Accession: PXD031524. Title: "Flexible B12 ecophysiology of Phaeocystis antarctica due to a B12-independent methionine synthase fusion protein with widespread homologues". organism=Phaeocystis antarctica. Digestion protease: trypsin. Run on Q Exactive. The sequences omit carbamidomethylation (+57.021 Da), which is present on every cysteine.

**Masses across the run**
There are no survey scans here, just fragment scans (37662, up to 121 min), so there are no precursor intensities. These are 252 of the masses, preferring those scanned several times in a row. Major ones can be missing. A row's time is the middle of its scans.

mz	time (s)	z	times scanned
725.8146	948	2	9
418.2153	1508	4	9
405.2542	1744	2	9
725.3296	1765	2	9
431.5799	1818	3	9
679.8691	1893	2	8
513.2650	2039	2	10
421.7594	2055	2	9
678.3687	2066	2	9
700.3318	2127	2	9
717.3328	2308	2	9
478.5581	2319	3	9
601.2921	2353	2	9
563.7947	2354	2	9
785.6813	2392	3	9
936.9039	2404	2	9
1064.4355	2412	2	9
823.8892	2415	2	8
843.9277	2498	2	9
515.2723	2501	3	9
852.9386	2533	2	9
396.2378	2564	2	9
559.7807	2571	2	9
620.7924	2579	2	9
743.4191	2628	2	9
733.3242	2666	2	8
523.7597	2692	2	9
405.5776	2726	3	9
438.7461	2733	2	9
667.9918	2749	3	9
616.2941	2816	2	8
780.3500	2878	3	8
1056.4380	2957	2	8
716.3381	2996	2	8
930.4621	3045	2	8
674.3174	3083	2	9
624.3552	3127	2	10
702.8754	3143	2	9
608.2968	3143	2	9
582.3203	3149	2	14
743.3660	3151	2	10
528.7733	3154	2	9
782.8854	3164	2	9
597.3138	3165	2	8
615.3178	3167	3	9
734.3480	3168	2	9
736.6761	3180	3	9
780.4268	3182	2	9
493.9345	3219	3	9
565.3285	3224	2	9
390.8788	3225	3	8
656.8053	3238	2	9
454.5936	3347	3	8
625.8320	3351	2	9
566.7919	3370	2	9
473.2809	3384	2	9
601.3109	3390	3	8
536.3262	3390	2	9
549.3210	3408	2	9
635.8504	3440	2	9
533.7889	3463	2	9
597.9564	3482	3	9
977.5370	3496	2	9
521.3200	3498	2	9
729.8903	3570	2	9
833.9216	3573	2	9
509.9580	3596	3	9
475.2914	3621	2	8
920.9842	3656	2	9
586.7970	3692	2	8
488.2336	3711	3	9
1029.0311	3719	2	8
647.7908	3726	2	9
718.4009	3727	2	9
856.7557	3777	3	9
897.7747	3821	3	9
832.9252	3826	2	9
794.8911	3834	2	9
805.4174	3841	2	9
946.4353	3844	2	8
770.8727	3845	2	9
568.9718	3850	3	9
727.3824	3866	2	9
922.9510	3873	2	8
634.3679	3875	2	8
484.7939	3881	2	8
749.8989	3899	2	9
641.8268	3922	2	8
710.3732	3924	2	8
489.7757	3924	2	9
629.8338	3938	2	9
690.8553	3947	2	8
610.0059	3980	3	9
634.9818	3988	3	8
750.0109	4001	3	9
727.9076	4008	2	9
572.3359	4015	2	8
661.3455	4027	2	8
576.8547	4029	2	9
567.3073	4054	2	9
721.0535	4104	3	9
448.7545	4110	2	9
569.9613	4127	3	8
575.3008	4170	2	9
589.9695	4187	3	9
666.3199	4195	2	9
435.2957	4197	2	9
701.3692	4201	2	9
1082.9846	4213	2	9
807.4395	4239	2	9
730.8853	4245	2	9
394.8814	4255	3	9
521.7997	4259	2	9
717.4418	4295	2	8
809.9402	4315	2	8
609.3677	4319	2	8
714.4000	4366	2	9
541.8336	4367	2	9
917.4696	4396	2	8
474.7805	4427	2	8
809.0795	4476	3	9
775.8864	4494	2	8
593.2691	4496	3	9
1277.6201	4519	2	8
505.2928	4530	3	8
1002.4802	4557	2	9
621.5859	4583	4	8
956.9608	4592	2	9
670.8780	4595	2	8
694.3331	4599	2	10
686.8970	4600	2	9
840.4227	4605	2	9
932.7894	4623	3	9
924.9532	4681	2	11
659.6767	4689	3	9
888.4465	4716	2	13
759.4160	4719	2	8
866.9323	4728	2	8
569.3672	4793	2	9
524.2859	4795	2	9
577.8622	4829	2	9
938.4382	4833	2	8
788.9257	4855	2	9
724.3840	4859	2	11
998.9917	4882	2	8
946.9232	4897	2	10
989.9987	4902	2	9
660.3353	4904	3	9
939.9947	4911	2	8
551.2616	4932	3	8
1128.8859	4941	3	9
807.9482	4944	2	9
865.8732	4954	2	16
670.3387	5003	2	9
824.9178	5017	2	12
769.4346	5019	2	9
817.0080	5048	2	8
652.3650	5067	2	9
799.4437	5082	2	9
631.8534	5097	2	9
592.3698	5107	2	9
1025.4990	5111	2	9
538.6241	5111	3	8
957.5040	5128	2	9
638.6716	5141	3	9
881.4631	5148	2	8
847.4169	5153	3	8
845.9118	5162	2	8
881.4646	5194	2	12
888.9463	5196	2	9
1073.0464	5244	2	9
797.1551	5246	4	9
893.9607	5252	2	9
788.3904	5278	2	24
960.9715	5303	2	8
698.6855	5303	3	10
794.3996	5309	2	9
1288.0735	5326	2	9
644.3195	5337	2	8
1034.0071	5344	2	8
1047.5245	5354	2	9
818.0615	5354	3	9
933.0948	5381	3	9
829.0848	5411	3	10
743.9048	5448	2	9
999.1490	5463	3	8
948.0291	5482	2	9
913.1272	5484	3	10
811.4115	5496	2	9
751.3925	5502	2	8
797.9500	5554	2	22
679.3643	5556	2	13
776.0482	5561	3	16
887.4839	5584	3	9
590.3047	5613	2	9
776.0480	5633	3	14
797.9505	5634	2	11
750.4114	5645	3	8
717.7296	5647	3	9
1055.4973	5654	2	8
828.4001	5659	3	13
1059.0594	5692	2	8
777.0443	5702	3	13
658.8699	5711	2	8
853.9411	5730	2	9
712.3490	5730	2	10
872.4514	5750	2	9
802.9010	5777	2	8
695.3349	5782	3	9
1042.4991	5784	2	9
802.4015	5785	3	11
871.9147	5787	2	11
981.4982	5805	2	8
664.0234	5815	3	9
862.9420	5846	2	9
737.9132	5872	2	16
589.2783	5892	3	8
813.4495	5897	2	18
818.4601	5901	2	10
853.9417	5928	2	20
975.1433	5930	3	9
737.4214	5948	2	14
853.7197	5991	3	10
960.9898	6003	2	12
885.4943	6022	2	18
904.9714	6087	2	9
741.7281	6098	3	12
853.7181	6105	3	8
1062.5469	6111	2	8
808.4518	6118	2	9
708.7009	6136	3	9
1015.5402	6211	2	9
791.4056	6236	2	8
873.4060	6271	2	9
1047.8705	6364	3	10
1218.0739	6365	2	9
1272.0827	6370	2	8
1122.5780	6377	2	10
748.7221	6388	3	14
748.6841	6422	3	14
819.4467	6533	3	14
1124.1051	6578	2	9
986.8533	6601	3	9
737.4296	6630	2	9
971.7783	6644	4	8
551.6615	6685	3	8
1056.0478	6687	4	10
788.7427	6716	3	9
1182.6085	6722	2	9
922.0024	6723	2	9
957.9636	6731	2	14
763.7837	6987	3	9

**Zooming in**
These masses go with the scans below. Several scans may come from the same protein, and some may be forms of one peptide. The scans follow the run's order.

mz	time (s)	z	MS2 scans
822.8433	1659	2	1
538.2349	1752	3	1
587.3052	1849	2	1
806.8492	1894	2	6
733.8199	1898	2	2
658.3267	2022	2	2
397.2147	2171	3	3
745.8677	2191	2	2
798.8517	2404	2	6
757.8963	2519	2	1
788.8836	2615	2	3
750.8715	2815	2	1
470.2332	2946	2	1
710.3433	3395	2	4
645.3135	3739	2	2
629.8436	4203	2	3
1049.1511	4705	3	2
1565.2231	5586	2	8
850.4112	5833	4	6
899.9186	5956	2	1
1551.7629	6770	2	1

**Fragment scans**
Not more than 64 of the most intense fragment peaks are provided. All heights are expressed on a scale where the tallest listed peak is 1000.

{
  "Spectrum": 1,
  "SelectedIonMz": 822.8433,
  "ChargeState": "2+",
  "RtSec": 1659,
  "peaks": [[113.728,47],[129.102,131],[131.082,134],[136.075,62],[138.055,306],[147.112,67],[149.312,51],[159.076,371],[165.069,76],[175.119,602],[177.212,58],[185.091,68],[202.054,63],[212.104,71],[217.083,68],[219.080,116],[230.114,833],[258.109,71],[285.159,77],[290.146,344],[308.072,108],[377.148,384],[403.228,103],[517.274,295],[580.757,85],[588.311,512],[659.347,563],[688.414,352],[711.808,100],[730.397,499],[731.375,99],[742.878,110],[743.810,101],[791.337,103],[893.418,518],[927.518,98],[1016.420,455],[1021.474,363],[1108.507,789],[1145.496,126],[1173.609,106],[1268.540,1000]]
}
Peak labels: 131.08 (a2), 159.08 (b2), 175.12 (y1), 212.10 (b3-H2O), 219.08 (int(AM[Oxidation])), 230.11 (b3), 290.15 (y2), 308.07 (int(M[Oxidation]C)), 377.15 (b4), 403.23 (y3), 517.27 (y4), 588.31 (y5), 659.35 (y6), 711.81 (y13-CH4SO^2), 743.81 (y13^2), 893.42 (y8), 1021.47 (y9), 1108.51 (y10), 1268.54 (y11)
Hits: {"SAAM[Oxidation]CSQM[Dioxidation]AAANLDR": "fairly high, 90%"}

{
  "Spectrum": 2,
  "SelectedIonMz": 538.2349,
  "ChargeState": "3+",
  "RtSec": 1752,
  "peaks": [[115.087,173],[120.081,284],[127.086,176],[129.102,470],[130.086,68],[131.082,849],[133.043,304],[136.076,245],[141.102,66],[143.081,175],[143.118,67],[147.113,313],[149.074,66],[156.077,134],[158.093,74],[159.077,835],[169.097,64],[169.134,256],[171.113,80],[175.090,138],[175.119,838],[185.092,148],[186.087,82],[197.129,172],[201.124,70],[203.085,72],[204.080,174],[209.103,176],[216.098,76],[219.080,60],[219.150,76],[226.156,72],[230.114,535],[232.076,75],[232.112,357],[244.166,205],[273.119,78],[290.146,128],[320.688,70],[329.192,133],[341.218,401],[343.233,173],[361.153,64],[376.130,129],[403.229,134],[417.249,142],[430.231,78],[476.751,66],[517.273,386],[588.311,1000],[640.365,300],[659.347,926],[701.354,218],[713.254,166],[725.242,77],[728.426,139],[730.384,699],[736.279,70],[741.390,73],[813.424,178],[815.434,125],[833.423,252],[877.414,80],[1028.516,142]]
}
Compared with scan 1, the neutral mass is about 31.99 Da lighter. Recurring here: scan 1's b2, b3, y1, y2, y3, y4, y5 and y6.
Peak labels: 115.09 (int(AA-CO)), 131.08 (a2), 133.04 (immonium C(cam)), 143.08 (int(AA)), 158.09 (y1-NH3), 159.08 (b2), 175.09 (int(AM-CO)), 175.12 (y1), 186.09 (int(AN)), 203.09 (int(AM)), 216.10 (int(SQ)), 219.08 (int(M[Oxidation]A)), 230.11 (b3), 273.12 (y2-NH3), 290.15 (y2), 361.15 (b4), 376.13 (int(CSQ)), 403.23 (y3), 517.27 (y4), 588.31 (y5), 659.35 (y6), 730.38 (y7), 736.28 (b7), 813.42 (y8-CH4SO), 877.41 (y8), 1028.52 (y10-CH4SO)
Hits: {"SAAMCSQM[Oxidation]AAANLDR": "high, 99%"}

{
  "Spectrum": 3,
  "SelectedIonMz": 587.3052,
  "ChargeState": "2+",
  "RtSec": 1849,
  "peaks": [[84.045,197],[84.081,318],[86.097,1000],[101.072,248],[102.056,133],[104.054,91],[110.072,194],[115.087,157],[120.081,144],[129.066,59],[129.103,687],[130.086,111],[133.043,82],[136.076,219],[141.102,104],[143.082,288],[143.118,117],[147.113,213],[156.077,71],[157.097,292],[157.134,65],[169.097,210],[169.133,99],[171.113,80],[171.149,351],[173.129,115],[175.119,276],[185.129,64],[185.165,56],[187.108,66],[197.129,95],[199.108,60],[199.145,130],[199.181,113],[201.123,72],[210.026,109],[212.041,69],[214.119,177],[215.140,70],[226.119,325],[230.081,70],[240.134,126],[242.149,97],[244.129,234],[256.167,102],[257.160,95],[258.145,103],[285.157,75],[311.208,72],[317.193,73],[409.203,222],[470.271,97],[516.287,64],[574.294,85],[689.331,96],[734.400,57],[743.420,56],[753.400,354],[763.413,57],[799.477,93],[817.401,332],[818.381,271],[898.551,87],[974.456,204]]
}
Peak labels: 86.10 (immonium L/I), 104.05 (immonium M), 129.10 (a2), 157.10 (b2), 175.12 (y1), 226.12 (b3-H2O), 244.13 (b3), 317.19 (y3), 409.20 (y9^2), 753.40 (y9-CH4SO), 817.40 (y9)
Hits: {"GVSLPAGAM[Oxidation]GAAR": "fairly high, 90%"}

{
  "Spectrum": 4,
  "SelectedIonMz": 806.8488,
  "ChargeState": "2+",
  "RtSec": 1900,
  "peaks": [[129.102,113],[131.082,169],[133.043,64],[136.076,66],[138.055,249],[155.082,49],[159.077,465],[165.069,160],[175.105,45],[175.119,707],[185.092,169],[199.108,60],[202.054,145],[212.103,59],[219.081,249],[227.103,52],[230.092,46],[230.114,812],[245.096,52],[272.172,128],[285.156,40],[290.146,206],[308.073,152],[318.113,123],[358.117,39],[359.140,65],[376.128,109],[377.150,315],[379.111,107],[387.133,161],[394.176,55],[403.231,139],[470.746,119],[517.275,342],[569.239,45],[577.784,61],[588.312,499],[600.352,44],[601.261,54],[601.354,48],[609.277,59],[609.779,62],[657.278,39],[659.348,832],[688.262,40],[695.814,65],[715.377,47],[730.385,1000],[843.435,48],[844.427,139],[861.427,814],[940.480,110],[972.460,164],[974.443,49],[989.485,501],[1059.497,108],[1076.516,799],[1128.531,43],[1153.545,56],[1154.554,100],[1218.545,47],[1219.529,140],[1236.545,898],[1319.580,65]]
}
The same neutral mass as scan 2, in a different charge state, but 2 min later. A modification may sit on another residue here, which would move the fragments between the two sites. Recurring here: scan 2's b3, y1, y2, y3, y4, y5, y6 and y7.
Peak labels: 131.08 (a2), 133.04 (immonium C(cam)), 159.08 (b2), 175.12 (y1), 212.10 (b3-H2O), 219.08 (int(AM[Oxidation])), 230.11 (b3), 290.15 (y2), 308.07 (int(M[Oxidation]C)), 358.12 (int(CSQ-H2O)), 359.14 (b4-H2O), 376.13 (int(CSQ)), 377.15 (b4), 379.11 (int(AM[Oxidation]C)), 403.23 (y3), 517.28 (y4), 588.31 (y5), 659.35 (y6), 730.39 (y7), 861.43 (y8), 972.46 (y9-NH3), 989.49 (y9), 1059.50 (y10-NH3), 1076.52 (y10), 1218.55 (y11-H2O), 1219.53 (y11-NH3), 1236.55 (y11), 1319.58 (y12-CH4SO)
Hits: {"SAAM[Oxidation]CSQMAAANLDR": "high, 99%"}

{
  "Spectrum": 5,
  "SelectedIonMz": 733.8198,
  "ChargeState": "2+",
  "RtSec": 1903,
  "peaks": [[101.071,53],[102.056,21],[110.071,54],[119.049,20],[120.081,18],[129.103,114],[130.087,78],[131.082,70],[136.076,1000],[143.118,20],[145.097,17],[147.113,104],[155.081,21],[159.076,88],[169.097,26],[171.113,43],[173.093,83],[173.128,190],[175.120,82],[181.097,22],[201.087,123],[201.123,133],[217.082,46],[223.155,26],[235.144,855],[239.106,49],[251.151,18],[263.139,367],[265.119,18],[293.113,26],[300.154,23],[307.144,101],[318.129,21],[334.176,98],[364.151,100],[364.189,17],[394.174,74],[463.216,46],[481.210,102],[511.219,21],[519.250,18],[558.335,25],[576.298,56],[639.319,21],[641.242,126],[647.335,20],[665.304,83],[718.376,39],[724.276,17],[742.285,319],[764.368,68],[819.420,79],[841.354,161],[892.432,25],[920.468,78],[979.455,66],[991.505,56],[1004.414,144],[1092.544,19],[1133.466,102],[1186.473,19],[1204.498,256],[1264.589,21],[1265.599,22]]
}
Peak labels: 102.06 (immonium E), 129.10 (y1-H2O), 130.09 (y1-NH3), 136.08 (immonium Y), 143.12 (int(VA-CO)), 147.11 (y1), 171.11 (int(VA)), 173.09 (int(AE-CO)), 173.13 (int(VT-CO)), 201.09 (int(AE)), 201.12 (int(VT)), 235.14 (a2), 263.14 (b2), 265.12 (int(EY-CO)), 293.11 (int(EY)), 300.15 (int(VAE)), 307.14 (y2), 334.18 (b3), 364.15 (int(AEY)), 364.19 (int(YVT)), 394.17 (y3), 463.22 (b4), 481.21 (y4), 641.24 (y5), 724.28 (y6-H2O), 742.29 (y6), 841.35 (y7), 1004.41 (y8), 1133.47 (y9), 1204.50 (y10)
Hits: {"YVAEYVTCSSCK": "high, 99%"}
Probably co-isolated: SATDTATTAASNLDK, charge 2, m/z 733.85; its peaks: 159.08 (b2), 576.30 (y5), 647.34 (y6), 718.38 (y7), 819.42 (y8), 920.47 (y9), 991.51 (y10)

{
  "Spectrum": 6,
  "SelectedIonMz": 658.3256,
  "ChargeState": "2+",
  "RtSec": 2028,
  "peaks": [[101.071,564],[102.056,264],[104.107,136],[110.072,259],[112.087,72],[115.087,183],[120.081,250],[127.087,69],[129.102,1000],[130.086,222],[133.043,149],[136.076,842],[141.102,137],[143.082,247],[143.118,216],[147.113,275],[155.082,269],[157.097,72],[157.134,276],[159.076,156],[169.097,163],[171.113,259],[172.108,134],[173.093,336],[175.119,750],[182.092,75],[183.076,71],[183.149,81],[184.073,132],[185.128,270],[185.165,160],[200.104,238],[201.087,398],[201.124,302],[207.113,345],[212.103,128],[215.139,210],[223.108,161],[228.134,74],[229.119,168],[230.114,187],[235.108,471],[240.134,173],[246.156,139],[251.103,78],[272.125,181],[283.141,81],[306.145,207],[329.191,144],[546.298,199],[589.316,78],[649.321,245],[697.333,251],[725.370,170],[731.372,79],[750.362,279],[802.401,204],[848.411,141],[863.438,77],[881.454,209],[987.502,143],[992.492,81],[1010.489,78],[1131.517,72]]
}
Peak labels: 102.06 (immonium E), 112.09 (immonium R-NH3), 157.13 (a2), 175.12 (y1), 185.13 (b2), 246.16 (y2), 649.32 (precursor-H2O^2), 731.37 (y7), 802.40 (y8), 1131.52 (y11)
Hits: {"LAAEEADVAAEAR": "medium, 70%", "TGFFNEKCKGK": "very low, 10%"}
Different peptides fit this precursor.

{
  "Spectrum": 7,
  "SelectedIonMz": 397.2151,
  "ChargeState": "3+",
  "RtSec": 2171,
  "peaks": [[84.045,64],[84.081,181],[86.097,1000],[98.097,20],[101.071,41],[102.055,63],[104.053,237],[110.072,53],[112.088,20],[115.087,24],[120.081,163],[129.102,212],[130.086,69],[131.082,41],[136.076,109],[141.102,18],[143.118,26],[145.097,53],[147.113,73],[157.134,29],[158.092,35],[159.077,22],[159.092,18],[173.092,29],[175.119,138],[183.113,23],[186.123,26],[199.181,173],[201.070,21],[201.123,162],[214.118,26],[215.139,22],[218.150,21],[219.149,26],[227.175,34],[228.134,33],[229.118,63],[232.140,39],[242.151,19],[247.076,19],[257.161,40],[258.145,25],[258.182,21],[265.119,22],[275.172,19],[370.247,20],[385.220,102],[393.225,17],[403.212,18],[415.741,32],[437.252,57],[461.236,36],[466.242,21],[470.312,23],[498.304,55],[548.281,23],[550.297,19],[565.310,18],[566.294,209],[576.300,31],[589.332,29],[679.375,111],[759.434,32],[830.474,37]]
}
Peak labels: 84.05 (immonium E-H2O), 84.08 (immonium K-NH3), 102.06 (immonium E), 129.10 (y1-H2O), 130.09 (y1-NH3), 145.10 (y3^2), 147.11 (y1), 173.09 (b2), 201.12 (y2-NH3), 218.15 (y2), 415.74 (y9^2), 759.43 (y8), 830.47 (y9)
Hits: {"TAADAAAKEAAAK isolated at M+1": "medium, 80%"}

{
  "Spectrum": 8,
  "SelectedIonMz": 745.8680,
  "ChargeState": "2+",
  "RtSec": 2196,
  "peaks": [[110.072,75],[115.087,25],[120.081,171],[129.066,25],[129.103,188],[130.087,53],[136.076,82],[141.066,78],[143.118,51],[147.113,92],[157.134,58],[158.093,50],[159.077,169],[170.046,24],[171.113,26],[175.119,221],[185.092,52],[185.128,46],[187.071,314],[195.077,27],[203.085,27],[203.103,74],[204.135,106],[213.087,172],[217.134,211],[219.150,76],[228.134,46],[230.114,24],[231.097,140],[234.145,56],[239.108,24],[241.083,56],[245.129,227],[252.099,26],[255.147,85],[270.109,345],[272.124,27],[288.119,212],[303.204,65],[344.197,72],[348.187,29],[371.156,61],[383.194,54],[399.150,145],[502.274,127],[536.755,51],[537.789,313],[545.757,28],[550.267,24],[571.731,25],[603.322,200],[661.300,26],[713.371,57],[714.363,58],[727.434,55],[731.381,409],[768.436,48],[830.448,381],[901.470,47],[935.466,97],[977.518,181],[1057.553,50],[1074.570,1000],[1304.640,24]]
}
Peak labels: 129.10 (y1-H2O), 130.09 (y1-NH3), 147.11 (y1), 230.11 (a2), 234.15 (y2), 241.08 (b2-NH3), 348.19 (y3), 550.27 (y5), 661.30 (y6-NH3), 935.47 (y9)
Hits: {"QEGLQGTVQAMNSK": "fairly high, 90%"}

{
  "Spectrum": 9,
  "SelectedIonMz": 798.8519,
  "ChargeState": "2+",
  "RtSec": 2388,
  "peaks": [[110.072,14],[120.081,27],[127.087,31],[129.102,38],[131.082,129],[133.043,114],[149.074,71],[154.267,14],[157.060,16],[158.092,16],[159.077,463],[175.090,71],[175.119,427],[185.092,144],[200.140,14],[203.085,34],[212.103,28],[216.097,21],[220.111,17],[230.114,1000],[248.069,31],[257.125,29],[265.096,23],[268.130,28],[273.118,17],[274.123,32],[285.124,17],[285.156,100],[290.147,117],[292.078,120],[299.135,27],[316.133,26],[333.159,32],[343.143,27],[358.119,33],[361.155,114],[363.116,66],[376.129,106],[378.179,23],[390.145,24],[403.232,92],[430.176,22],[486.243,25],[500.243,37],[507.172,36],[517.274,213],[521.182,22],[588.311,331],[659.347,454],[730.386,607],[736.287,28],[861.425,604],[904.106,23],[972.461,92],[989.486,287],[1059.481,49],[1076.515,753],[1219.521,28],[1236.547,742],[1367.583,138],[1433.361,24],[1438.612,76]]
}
Relative to scan 2, the neutral mass is about 15.99 Da lighter. Shared peaks include that scan's b4, y1, y2, y3, y4, y5, y6 and y7. Moved by the same mass: that scan's y8 to 861.43.
Peak labels: 131.08 (a2), 133.04 (immonium C(cam)), 158.09 (y1-NH3), 159.08 (b2), 175.09 (int(AM-CO)), 175.12 (y1), 203.09 (int(AM)), 212.10 (b3-H2O), 216.10 (int(SQ)), 230.11 (b3), 248.07 (int(CS)), 257.13 (int(AAN)), 273.12 (y2-NH3), 274.12 (int(AAM)), 290.15 (y2), 292.08 (int(MC)), 333.16 (a4), 343.14 (b4-H2O), 358.12 (int(CSQ-H2O)), 361.16 (b4), 363.12 (int(AMC)), 376.13 (int(CSQ)), 403.23 (y3), 486.24 (y9-H2O^2), 500.24 (y4-NH3), 507.17 (int(MCSQ)), 517.27 (y4), 521.18 (b5), 588.31 (y5), 659.35 (y6), 730.39 (y7), 861.43 (y8), 972.46 (y9-NH3), 989.49 (y9), 1059.48 (y10-NH3), 1076.52 (y10), 1219.52 (y11-NH3), 1236.55 (y11), 1367.58 (y12)
Hits: {"SAAMCSQMAAANLDR": "high, 99%"}

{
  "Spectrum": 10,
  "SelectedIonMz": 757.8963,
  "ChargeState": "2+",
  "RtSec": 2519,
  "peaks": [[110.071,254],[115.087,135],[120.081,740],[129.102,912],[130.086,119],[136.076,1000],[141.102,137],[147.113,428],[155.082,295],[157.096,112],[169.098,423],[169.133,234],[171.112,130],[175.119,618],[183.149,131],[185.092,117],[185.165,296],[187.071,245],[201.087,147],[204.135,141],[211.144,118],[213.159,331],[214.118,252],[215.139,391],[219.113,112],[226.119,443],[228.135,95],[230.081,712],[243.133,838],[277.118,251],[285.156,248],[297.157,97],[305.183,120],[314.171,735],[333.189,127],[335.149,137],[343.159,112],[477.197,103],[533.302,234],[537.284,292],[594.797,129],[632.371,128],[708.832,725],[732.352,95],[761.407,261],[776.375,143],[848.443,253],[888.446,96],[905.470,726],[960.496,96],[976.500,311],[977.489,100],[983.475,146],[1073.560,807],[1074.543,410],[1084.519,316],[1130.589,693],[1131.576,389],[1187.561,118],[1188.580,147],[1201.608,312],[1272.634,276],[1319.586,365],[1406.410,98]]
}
Peak labels: 175.12 (y1), 215.14 (a2), 226.12 (int(AGP)), 243.13 (b2), 297.16 (int(AAGP)), 314.17 (b3), 333.19 (y3), 533.30 (y5), 537.28 (y11^2), 632.37 (y6), 761.41 (y7), 848.44 (y8), 888.45 (y9-NH3), 905.47 (y9), 976.50 (y10), 1073.56 (y11), 1130.59 (y12), 1201.61 (y13), 1272.63 (y14)
Hits: {"LEAAGPAGSEVSLASR": "high, 99%"}

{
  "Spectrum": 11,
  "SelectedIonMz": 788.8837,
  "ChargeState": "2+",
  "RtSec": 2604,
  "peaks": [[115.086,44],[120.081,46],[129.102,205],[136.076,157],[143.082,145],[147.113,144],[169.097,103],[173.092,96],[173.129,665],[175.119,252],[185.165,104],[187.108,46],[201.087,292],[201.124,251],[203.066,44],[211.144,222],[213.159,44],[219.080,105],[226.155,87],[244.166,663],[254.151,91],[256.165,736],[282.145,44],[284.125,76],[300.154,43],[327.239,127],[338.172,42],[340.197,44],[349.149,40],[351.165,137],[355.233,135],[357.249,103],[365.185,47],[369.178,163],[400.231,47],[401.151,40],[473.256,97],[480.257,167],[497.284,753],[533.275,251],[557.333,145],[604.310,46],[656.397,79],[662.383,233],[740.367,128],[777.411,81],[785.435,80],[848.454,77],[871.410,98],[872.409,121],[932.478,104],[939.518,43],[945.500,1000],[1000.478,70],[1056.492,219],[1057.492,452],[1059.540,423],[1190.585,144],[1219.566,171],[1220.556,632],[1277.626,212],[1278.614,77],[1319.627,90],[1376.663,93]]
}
Peak labels: 173.09 (a2), 175.12 (y1), 201.09 (b2), 282.15 (b3-H2O), 284.13 (int(PAD)), 300.15 (b3), 369.18 (b4-H2O), 473.26 (y9^2), 557.33 (y5-H2O), 662.38 (y6), 777.41 (y7), 848.45 (y8), 945.50 (y9), 1059.54 (y10), 1190.59 (y11), 1277.63 (y12)
Hits: {"EAVSMNPADSSTIVR": "high, 99%"}
Probably co-isolated: AALVYGQMNEPPGAR, charge 2, m/z 787.39; its peaks: 143.08 (b2), 256.17 (b3), 355.23 (b4), 400.23 (y4), 497.28 (y5), 740.37 (y7), 871.41 (y8), 1056.49 (y10)

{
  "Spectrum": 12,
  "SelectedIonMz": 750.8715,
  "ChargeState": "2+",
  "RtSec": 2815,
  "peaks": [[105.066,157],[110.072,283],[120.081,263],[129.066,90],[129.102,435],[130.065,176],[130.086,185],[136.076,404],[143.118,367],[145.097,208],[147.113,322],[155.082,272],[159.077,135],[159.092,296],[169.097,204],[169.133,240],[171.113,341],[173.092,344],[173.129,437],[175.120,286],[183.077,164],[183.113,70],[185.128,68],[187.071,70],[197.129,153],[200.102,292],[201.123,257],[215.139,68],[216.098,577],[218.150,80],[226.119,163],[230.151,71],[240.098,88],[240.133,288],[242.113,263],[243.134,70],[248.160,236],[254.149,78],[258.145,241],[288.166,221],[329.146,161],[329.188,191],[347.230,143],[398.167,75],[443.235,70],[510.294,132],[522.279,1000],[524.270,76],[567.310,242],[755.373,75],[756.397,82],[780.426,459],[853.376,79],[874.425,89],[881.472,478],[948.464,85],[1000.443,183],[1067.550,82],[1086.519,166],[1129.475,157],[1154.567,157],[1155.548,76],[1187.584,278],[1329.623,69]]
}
Peak labels: 129.10 (y1-H2O), 130.09 (y1-NH3), 136.08 (immonium Y), 145.10 (a2), 147.11 (y1), 155.08 (b2-H2O), 159.09 (immonium W), 173.09 (b2), 216.10 (int(TGG)), 230.15 (y2-H2O), 242.11 (b3-H2O), 248.16 (y2), 329.15 (b4-H2O), 347.23 (y3), 510.29 (y4), 567.31 (y5), 780.43 (y8), 881.47 (y9), 1067.55 (y10)
Hits: {"ATSSSWTGGVGYVTK": "high, 99%"}

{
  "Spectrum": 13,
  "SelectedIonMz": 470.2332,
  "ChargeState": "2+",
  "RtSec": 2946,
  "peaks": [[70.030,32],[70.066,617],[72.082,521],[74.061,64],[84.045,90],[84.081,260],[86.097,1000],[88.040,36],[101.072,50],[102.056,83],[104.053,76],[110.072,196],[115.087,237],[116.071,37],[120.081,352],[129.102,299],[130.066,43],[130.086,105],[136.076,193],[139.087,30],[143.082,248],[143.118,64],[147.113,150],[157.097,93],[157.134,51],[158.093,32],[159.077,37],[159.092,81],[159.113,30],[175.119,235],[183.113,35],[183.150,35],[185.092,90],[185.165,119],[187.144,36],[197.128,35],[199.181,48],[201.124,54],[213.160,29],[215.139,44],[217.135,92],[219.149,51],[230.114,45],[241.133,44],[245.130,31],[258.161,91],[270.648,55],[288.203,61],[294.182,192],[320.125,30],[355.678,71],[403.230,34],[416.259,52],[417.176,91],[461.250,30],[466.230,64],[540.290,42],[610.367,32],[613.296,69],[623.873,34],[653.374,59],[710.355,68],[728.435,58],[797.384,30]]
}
Peak labels: 70.07 (immonium P), 84.08 (immonium K-NH3), 88.04 (immonium D), 115.09 (a2), 120.08 (immonium F), 129.10 (y1-H2O), 130.09 (y1-NH3), 143.08 (b2), 147.11 (y1), 230.11 (b3), 294.18 (y2), 320.13 (int(FGD)), 355.68 (y6^2), 417.18 (int(PFGD)), 466.23 (y4), 613.30 (y5), 710.36 (y6), 797.38 (y7)
Hits: {"AASPFGDFK": "high, 99%"}

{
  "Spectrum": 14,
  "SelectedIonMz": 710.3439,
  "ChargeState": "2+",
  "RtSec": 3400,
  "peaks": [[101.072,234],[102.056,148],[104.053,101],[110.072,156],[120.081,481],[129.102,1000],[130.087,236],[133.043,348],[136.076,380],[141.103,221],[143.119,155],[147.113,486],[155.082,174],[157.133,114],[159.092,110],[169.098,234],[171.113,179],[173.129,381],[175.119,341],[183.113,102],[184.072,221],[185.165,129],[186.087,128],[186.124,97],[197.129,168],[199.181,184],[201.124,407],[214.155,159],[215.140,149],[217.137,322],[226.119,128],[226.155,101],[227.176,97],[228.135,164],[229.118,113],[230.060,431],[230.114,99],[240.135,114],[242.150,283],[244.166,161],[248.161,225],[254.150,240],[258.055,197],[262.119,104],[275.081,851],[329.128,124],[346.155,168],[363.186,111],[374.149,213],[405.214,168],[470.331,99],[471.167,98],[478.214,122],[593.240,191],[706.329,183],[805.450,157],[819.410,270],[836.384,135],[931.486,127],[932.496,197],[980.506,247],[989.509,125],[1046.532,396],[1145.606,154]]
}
Peak labels: 129.10 (y1-H2O), 130.09 (y1-NH3), 133.04 (a1), 147.11 (y1), 228.14 (int(GGI)), 248.16 (y2), 258.06 (b2-NH3), 275.08 (b2), 346.16 (a3), 363.19 (y3), 374.15 (b3), 471.17 (b5-NH3), 478.21 (y4), 593.24 (y5), 706.33 (y6), 819.41 (y7), 932.50 (y8), 989.51 (y9), 1046.53 (y10), 1145.61 (y11)
Hits: {"CNVGGILLDDDTK": "high, 99%"}

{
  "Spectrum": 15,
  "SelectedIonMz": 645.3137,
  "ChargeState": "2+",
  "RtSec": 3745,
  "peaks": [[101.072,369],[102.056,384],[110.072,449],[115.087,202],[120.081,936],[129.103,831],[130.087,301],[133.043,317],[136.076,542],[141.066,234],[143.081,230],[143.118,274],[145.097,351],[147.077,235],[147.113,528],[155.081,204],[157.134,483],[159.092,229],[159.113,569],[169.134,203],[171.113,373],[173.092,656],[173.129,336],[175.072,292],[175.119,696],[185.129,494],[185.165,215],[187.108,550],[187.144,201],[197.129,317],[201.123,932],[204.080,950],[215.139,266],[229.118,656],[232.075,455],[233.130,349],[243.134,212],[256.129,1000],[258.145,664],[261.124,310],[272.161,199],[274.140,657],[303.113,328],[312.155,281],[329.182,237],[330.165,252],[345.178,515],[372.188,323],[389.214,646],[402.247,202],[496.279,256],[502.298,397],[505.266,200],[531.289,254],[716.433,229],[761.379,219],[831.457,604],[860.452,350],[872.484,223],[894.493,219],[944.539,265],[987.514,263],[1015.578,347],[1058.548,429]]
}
Peak labels: 102.06 (immonium E), 133.04 (a1), 175.12 (y1), 204.08 (a2), 232.08 (b2), 303.11 (b3), 402.25 (y4), 531.29 (y5), 872.48 (y8), 987.51 (y9), 1058.55 (y10)
Hits: {"CAADDIIEAVGR": "high, 99%"}

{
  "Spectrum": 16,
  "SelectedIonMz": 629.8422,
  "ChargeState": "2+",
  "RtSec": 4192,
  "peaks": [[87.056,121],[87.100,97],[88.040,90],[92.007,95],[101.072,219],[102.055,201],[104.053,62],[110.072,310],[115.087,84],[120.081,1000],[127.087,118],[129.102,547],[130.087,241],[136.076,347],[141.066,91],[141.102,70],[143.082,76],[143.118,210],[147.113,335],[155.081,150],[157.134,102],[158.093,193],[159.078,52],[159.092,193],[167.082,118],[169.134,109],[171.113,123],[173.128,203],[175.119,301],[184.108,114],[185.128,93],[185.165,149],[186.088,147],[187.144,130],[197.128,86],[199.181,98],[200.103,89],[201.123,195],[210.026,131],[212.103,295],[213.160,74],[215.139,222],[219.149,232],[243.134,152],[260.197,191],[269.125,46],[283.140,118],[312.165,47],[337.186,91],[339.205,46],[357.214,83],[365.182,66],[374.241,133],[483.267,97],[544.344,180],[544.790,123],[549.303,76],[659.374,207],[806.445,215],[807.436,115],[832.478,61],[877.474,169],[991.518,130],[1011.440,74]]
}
Peak labels: 87.06 (immonium N), 88.04 (immonium D), 120.08 (immonium F), 129.10 (y1-H2O), 130.09 (y1-NH3), 143.12 (a2), 147.11 (y1), 171.11 (b2), 260.20 (y2), 269.13 (int(GPN)), 283.14 (int(PNA)), 357.21 (y3-NH3), 365.18 (b4-NH3), 374.24 (y3), 544.34 (y5), 544.79 (y10^2), 659.37 (y6), 806.45 (y7), 877.47 (y8), 991.52 (y9)
Hits: {"LGPNAFDGLNLK": "high, 99%"}

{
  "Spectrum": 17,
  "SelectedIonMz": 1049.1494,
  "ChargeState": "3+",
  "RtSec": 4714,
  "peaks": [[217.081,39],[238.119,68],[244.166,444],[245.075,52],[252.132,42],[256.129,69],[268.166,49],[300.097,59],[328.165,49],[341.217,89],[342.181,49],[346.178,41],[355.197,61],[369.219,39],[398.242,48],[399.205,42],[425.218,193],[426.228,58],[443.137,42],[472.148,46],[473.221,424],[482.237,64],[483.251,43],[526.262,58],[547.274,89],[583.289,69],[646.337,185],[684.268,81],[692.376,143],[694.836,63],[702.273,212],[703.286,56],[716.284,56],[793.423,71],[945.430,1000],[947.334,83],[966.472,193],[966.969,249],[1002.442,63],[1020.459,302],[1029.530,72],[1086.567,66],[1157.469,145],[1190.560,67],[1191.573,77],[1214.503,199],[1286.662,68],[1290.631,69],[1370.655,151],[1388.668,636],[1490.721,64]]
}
Peak labels: 217.08 (int(SE)), 238.12 (int(PTG-H2O)), 244.17 (y2), 245.08 (int(DE)), 252.13 (int(GPP)), 256.13 (int(PTG)), 268.17 (int(PLG)), 328.17 (int(PFT-H2O)), 342.18 (int(PPF)), 346.18 (int(PFT)), 355.20 (y3-H2O), 399.21 (int(GPPF)), 473.22 (y8-H2O^2), 547.27 (y5), 646.34 (y6), 694.84 (y13^2), 716.28 (b7), 945.43 (y8-H2O), 947.33 (b9), 966.47 (y18^2), 966.97 (y18^2 iso1), 1002.44 (y9-H2O), 1020.46 (y9), 1157.47 (b11), 1190.56 (y11), 1191.57 (y11 iso1), 1214.50 (b12), 1370.66 (y13-H2O), 1388.67 (y13)
Hits: {"LDDEEGGCAPLGPPFTTPTGIGW[Oxidation]DVSSEPK": "low, 40%"}

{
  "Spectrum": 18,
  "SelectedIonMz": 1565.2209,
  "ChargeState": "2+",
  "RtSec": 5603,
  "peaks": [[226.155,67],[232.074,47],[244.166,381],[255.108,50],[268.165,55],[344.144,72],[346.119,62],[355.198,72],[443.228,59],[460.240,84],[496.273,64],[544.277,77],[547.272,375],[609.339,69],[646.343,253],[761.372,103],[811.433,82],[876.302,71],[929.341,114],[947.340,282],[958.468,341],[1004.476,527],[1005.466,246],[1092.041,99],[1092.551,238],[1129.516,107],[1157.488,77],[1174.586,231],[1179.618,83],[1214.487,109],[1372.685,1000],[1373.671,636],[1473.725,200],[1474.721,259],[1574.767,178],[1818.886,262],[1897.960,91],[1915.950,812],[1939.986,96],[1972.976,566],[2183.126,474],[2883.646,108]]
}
Peak labels: 226.16 (y2-H2O), 232.07 (int(CA)), 244.17 (y2), 268.17 (int(PLG)), 344.14 (b3), 346.12 (int(GGCA)), 355.20 (y3-H2O), 443.23 (int(PPFT)), 460.24 (y4), 544.28 (int(PPFTT)), 547.27 (y5), 609.34 (int(PLGPPF)), 646.34 (y6), 761.37 (y7), 876.30 (b8), 929.34 (b9-H2O), 947.34 (b9), 958.47 (y18^2), 1004.48 (y9), 1092.04 (y21^2), 1092.55 (y21^2 iso1), 1157.49 (b11), 1174.59 (y11), 1214.49 (b12), 1372.69 (y13), 1473.73 (y14), 1474.72 (y14 iso1), 1574.77 (y15), 1818.89 (y17), 1897.96 (y18-H2O), 1915.95 (y18), 1972.98 (y19), 2183.13 (y21)
Hits: {"LDDEEGGCAPLGPPFTTPTGIGWDVSSEPK": "high, 99%"}

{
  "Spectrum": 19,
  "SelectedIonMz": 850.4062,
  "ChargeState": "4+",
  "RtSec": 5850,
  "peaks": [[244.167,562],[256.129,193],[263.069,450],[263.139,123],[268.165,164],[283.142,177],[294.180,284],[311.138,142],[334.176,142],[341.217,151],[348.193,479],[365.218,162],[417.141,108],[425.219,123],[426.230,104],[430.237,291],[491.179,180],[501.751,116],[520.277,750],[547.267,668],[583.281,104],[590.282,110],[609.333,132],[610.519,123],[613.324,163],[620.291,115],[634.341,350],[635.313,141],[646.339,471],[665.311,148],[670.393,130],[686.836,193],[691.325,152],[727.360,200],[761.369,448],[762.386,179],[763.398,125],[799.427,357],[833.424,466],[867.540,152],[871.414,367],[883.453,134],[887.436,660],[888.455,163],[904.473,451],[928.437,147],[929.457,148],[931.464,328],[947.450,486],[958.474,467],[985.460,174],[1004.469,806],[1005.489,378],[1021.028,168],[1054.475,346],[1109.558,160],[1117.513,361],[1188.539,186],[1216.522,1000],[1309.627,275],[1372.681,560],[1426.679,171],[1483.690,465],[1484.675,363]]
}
Against scan 18, the neutral mass is about 269.17 Da heavier. Recurring here: that scan's y2, y5, y6, y7, y9, y13 and y18^2. Shifted by that mass: scan 18's b3 to 613.32 (b5 here), b9 to 1216.52 (b11 here), b11 to 1426.68 (b13 here).
Peak labels: 244.17 (y2), 256.13 (int(PTG)), 268.17 (int(PLG)), 365.22 (int(PLGP)), 547.27 (y5), 613.32 (b5), 646.34 (y6), 686.84 (y13^2), 761.37 (y7), 871.41 (b7), 928.44 (b8), 947.45 (y8), 958.47 (y18^2), 985.46 (b9), 1004.47 (y9), 1188.54 (a11), 1216.52 (b11), 1372.68 (y13), 1426.68 (b13), 1483.69 (b14)
Hits: {"LRLDDEEGGCAPLGPPFTTPTGIGWDVSSEPK": "fairly high, 90%"}

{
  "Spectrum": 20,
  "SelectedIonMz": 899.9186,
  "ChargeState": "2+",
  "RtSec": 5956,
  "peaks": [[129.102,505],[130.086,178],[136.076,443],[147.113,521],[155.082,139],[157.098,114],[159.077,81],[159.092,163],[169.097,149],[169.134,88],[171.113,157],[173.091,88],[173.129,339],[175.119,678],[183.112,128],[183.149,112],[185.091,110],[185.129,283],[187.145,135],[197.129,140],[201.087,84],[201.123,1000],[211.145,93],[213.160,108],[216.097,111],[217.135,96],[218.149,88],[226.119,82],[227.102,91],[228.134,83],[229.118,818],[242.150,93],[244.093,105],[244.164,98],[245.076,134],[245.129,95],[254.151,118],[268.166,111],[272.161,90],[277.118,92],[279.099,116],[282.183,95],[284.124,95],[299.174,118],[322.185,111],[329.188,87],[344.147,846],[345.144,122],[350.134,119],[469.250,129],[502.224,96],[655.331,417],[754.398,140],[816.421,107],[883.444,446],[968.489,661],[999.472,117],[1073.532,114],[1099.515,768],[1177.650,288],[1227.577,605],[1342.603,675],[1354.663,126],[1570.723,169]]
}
Peak labels: 155.08 (int(AT-H2O)), 159.09 (immonium W), 173.09 (int(AT)), 175.12 (y1), 201.12 (a2), 229.12 (b2), 244.09 (int(DGA)), 245.08 (int(ED)), 322.19 (y2), 344.15 (b3), 469.25 (y3), 655.33 (y4), 754.40 (y5), 883.44 (y6), 1099.52 (y8), 1227.58 (y10), 1342.60 (y11), 1570.72 (y13)
Hits: {"VEDLDGATDEVWFFR": "high, 99%"}

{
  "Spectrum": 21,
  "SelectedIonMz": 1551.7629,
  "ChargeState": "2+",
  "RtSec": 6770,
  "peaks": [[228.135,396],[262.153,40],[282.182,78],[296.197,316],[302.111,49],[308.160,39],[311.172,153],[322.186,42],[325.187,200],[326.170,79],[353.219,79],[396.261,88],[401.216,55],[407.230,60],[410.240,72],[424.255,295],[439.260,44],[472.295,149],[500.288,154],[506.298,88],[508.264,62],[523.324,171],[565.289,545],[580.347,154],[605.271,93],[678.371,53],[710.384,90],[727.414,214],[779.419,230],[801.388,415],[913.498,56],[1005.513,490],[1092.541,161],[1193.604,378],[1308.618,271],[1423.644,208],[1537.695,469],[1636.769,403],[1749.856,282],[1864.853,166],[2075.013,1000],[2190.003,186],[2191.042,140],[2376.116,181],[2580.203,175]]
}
Peak labels: 228.14 (b2), 296.20 (int(PVV)), 302.11 (int(WD)), 308.16 (b3-NH3), 311.17 (int(NPV)), 322.19 (y2), 325.19 (b3), 326.17 (int(DPL)), 353.22 (int(PVVG)), 396.26 (a4), 407.23 (b4-NH3), 410.24 (int(NPVV)), 424.26 (b4), 500.29 (int(PVVGF)), 506.30 (b5-NH3), 508.26 (y3), 523.32 (b5), 565.29 (y4), 580.35 (b6), 678.37 (y5), 710.38 (b7-NH3), 727.41 (b7), 779.42 (y6), 913.50 (b8), 1005.51 (y8), 1092.54 (y9), 1193.60 (y10), 1308.62 (y11), 1423.64 (y12), 1537.70 (y13), 1636.77 (y14), 1749.86 (y15), 1864.85 (y16), 2075.01 (y18), 2190.00 (y19), 2376.12 (y20), 2580.20 (y22)
Hits: {"LNPVVGFWDPLDIVNDDTSPETIGWFR": "high, 99%"}

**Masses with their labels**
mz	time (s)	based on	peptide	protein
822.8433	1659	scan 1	SAAM[Oxidation]CSQM[Dioxidation]AAANLDR	Uncharacterized protein (A0A7S0NE89)
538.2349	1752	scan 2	SAAMCSQM[Oxidation]AAANLDR	Uncharacterized protein (A0A7S0NE89)
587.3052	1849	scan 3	GVSLPAGAM[Oxidation]GAAR	Acyl-coenzyme A dehydrogenase (A0A7S0I251)
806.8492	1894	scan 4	SAAM[Oxidation]CSQMAAANLDR	Uncharacterized protein (A0A7S0NE89)
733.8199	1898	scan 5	YVAEYVTCSSCK	Translation initiation factor IF2/IF5 domain-containing protein (A0A7S0I400)
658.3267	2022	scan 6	LAAEEADVAAEAR (uncertain)	Uncharacterized protein (A0A7S0I2T7), if the peptide is right
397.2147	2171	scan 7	TAADAAAKEAAAK isolated at M+1 (uncertain)	Uncharacterized protein (A0A7S0I2T7), if the peptide is right
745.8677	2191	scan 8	QEGLQGTVQAMNSK	Prefoldin subunit 5 (A0A7S0EKD7)
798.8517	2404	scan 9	SAAMCSQMAAANLDR	Uncharacterized protein (A0A7S0NE89)
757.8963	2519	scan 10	LEAAGPAGSEVSLASR	Peptidase S9 prolyl oligopeptidase catalytic domain-containing protein (A0A7S0HU05)
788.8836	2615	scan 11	EAVSMNPADSSTIVR	Peptidase S9 prolyl oligopeptidase catalytic domain-containing protein (A0A7S0HU05)
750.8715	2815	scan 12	ATSSSWTGGVGYVTK	cytochrome-b5 reductase (A0A7S0EMP4)
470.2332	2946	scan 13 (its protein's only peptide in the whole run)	AASPFGDFK	Uncharacterized protein (A0A7S0HQW0) (rests on one peptide)
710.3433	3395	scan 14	CNVGGILLDDDTK	Peptidase S9 prolyl oligopeptidase catalytic domain-containing protein (A0A7S0HU05)
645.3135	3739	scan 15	CAADDIIEAVGR	Leishmanolysin (A0A7S0HTZ4)
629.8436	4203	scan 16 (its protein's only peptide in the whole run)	LGPNAFDGLNLK	Uncharacterized protein (A0A7S0H8H1) (rests on one peptide)
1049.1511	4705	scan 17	LDDEEGGCAPLGPPFTTPTGIGW[Oxidation]DVSSEPK (only a guess)	Uncharacterized protein (A0A7S0NE89), if the peptide is right
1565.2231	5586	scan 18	LDDEEGGCAPLGPPFTTPTGIGWDVSSEPK	Uncharacterized protein (A0A7S0NE89)
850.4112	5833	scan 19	LRLDDEEGGCAPLGPPFTTPTGIGWDVSSEPK	Uncharacterized protein (A0A7S0NE89)
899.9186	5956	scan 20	VEDLDGATDEVWFFR	Leishmanolysin (A0A7S0HTZ4)
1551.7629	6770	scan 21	LNPVVGFWDPLDIVNDDTSPETIGWFR	Uncharacterized protein (A0A7S0NE89)

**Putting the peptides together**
- Scans 1, 2, 4, 9, 18, 19 and 21: 4 peptides of Uncharacterized protein (PANT1444_LOCUS19374, A0A7S0NE89). These scans cover residues 73-119 and 131-157 of its 167 residues. Scan 17 may belong here too.
- Scans 10, 11 and 14: 3 peptides of Peptidase S9 prolyl oligopeptidase catalytic domain-containing protein (PANT1444_LOCUS16747, A0A7S0HU05). These scans cover residues 126-140, 206-218 and 246-261 of its 433 residues.
- Scans 15 and 20: 2 peptides of Leishmanolysin (PANT1444_LOCUS14416, A0A7S0HTZ4). These scans cover residues 121-132 and 300-314 of its 843 residues.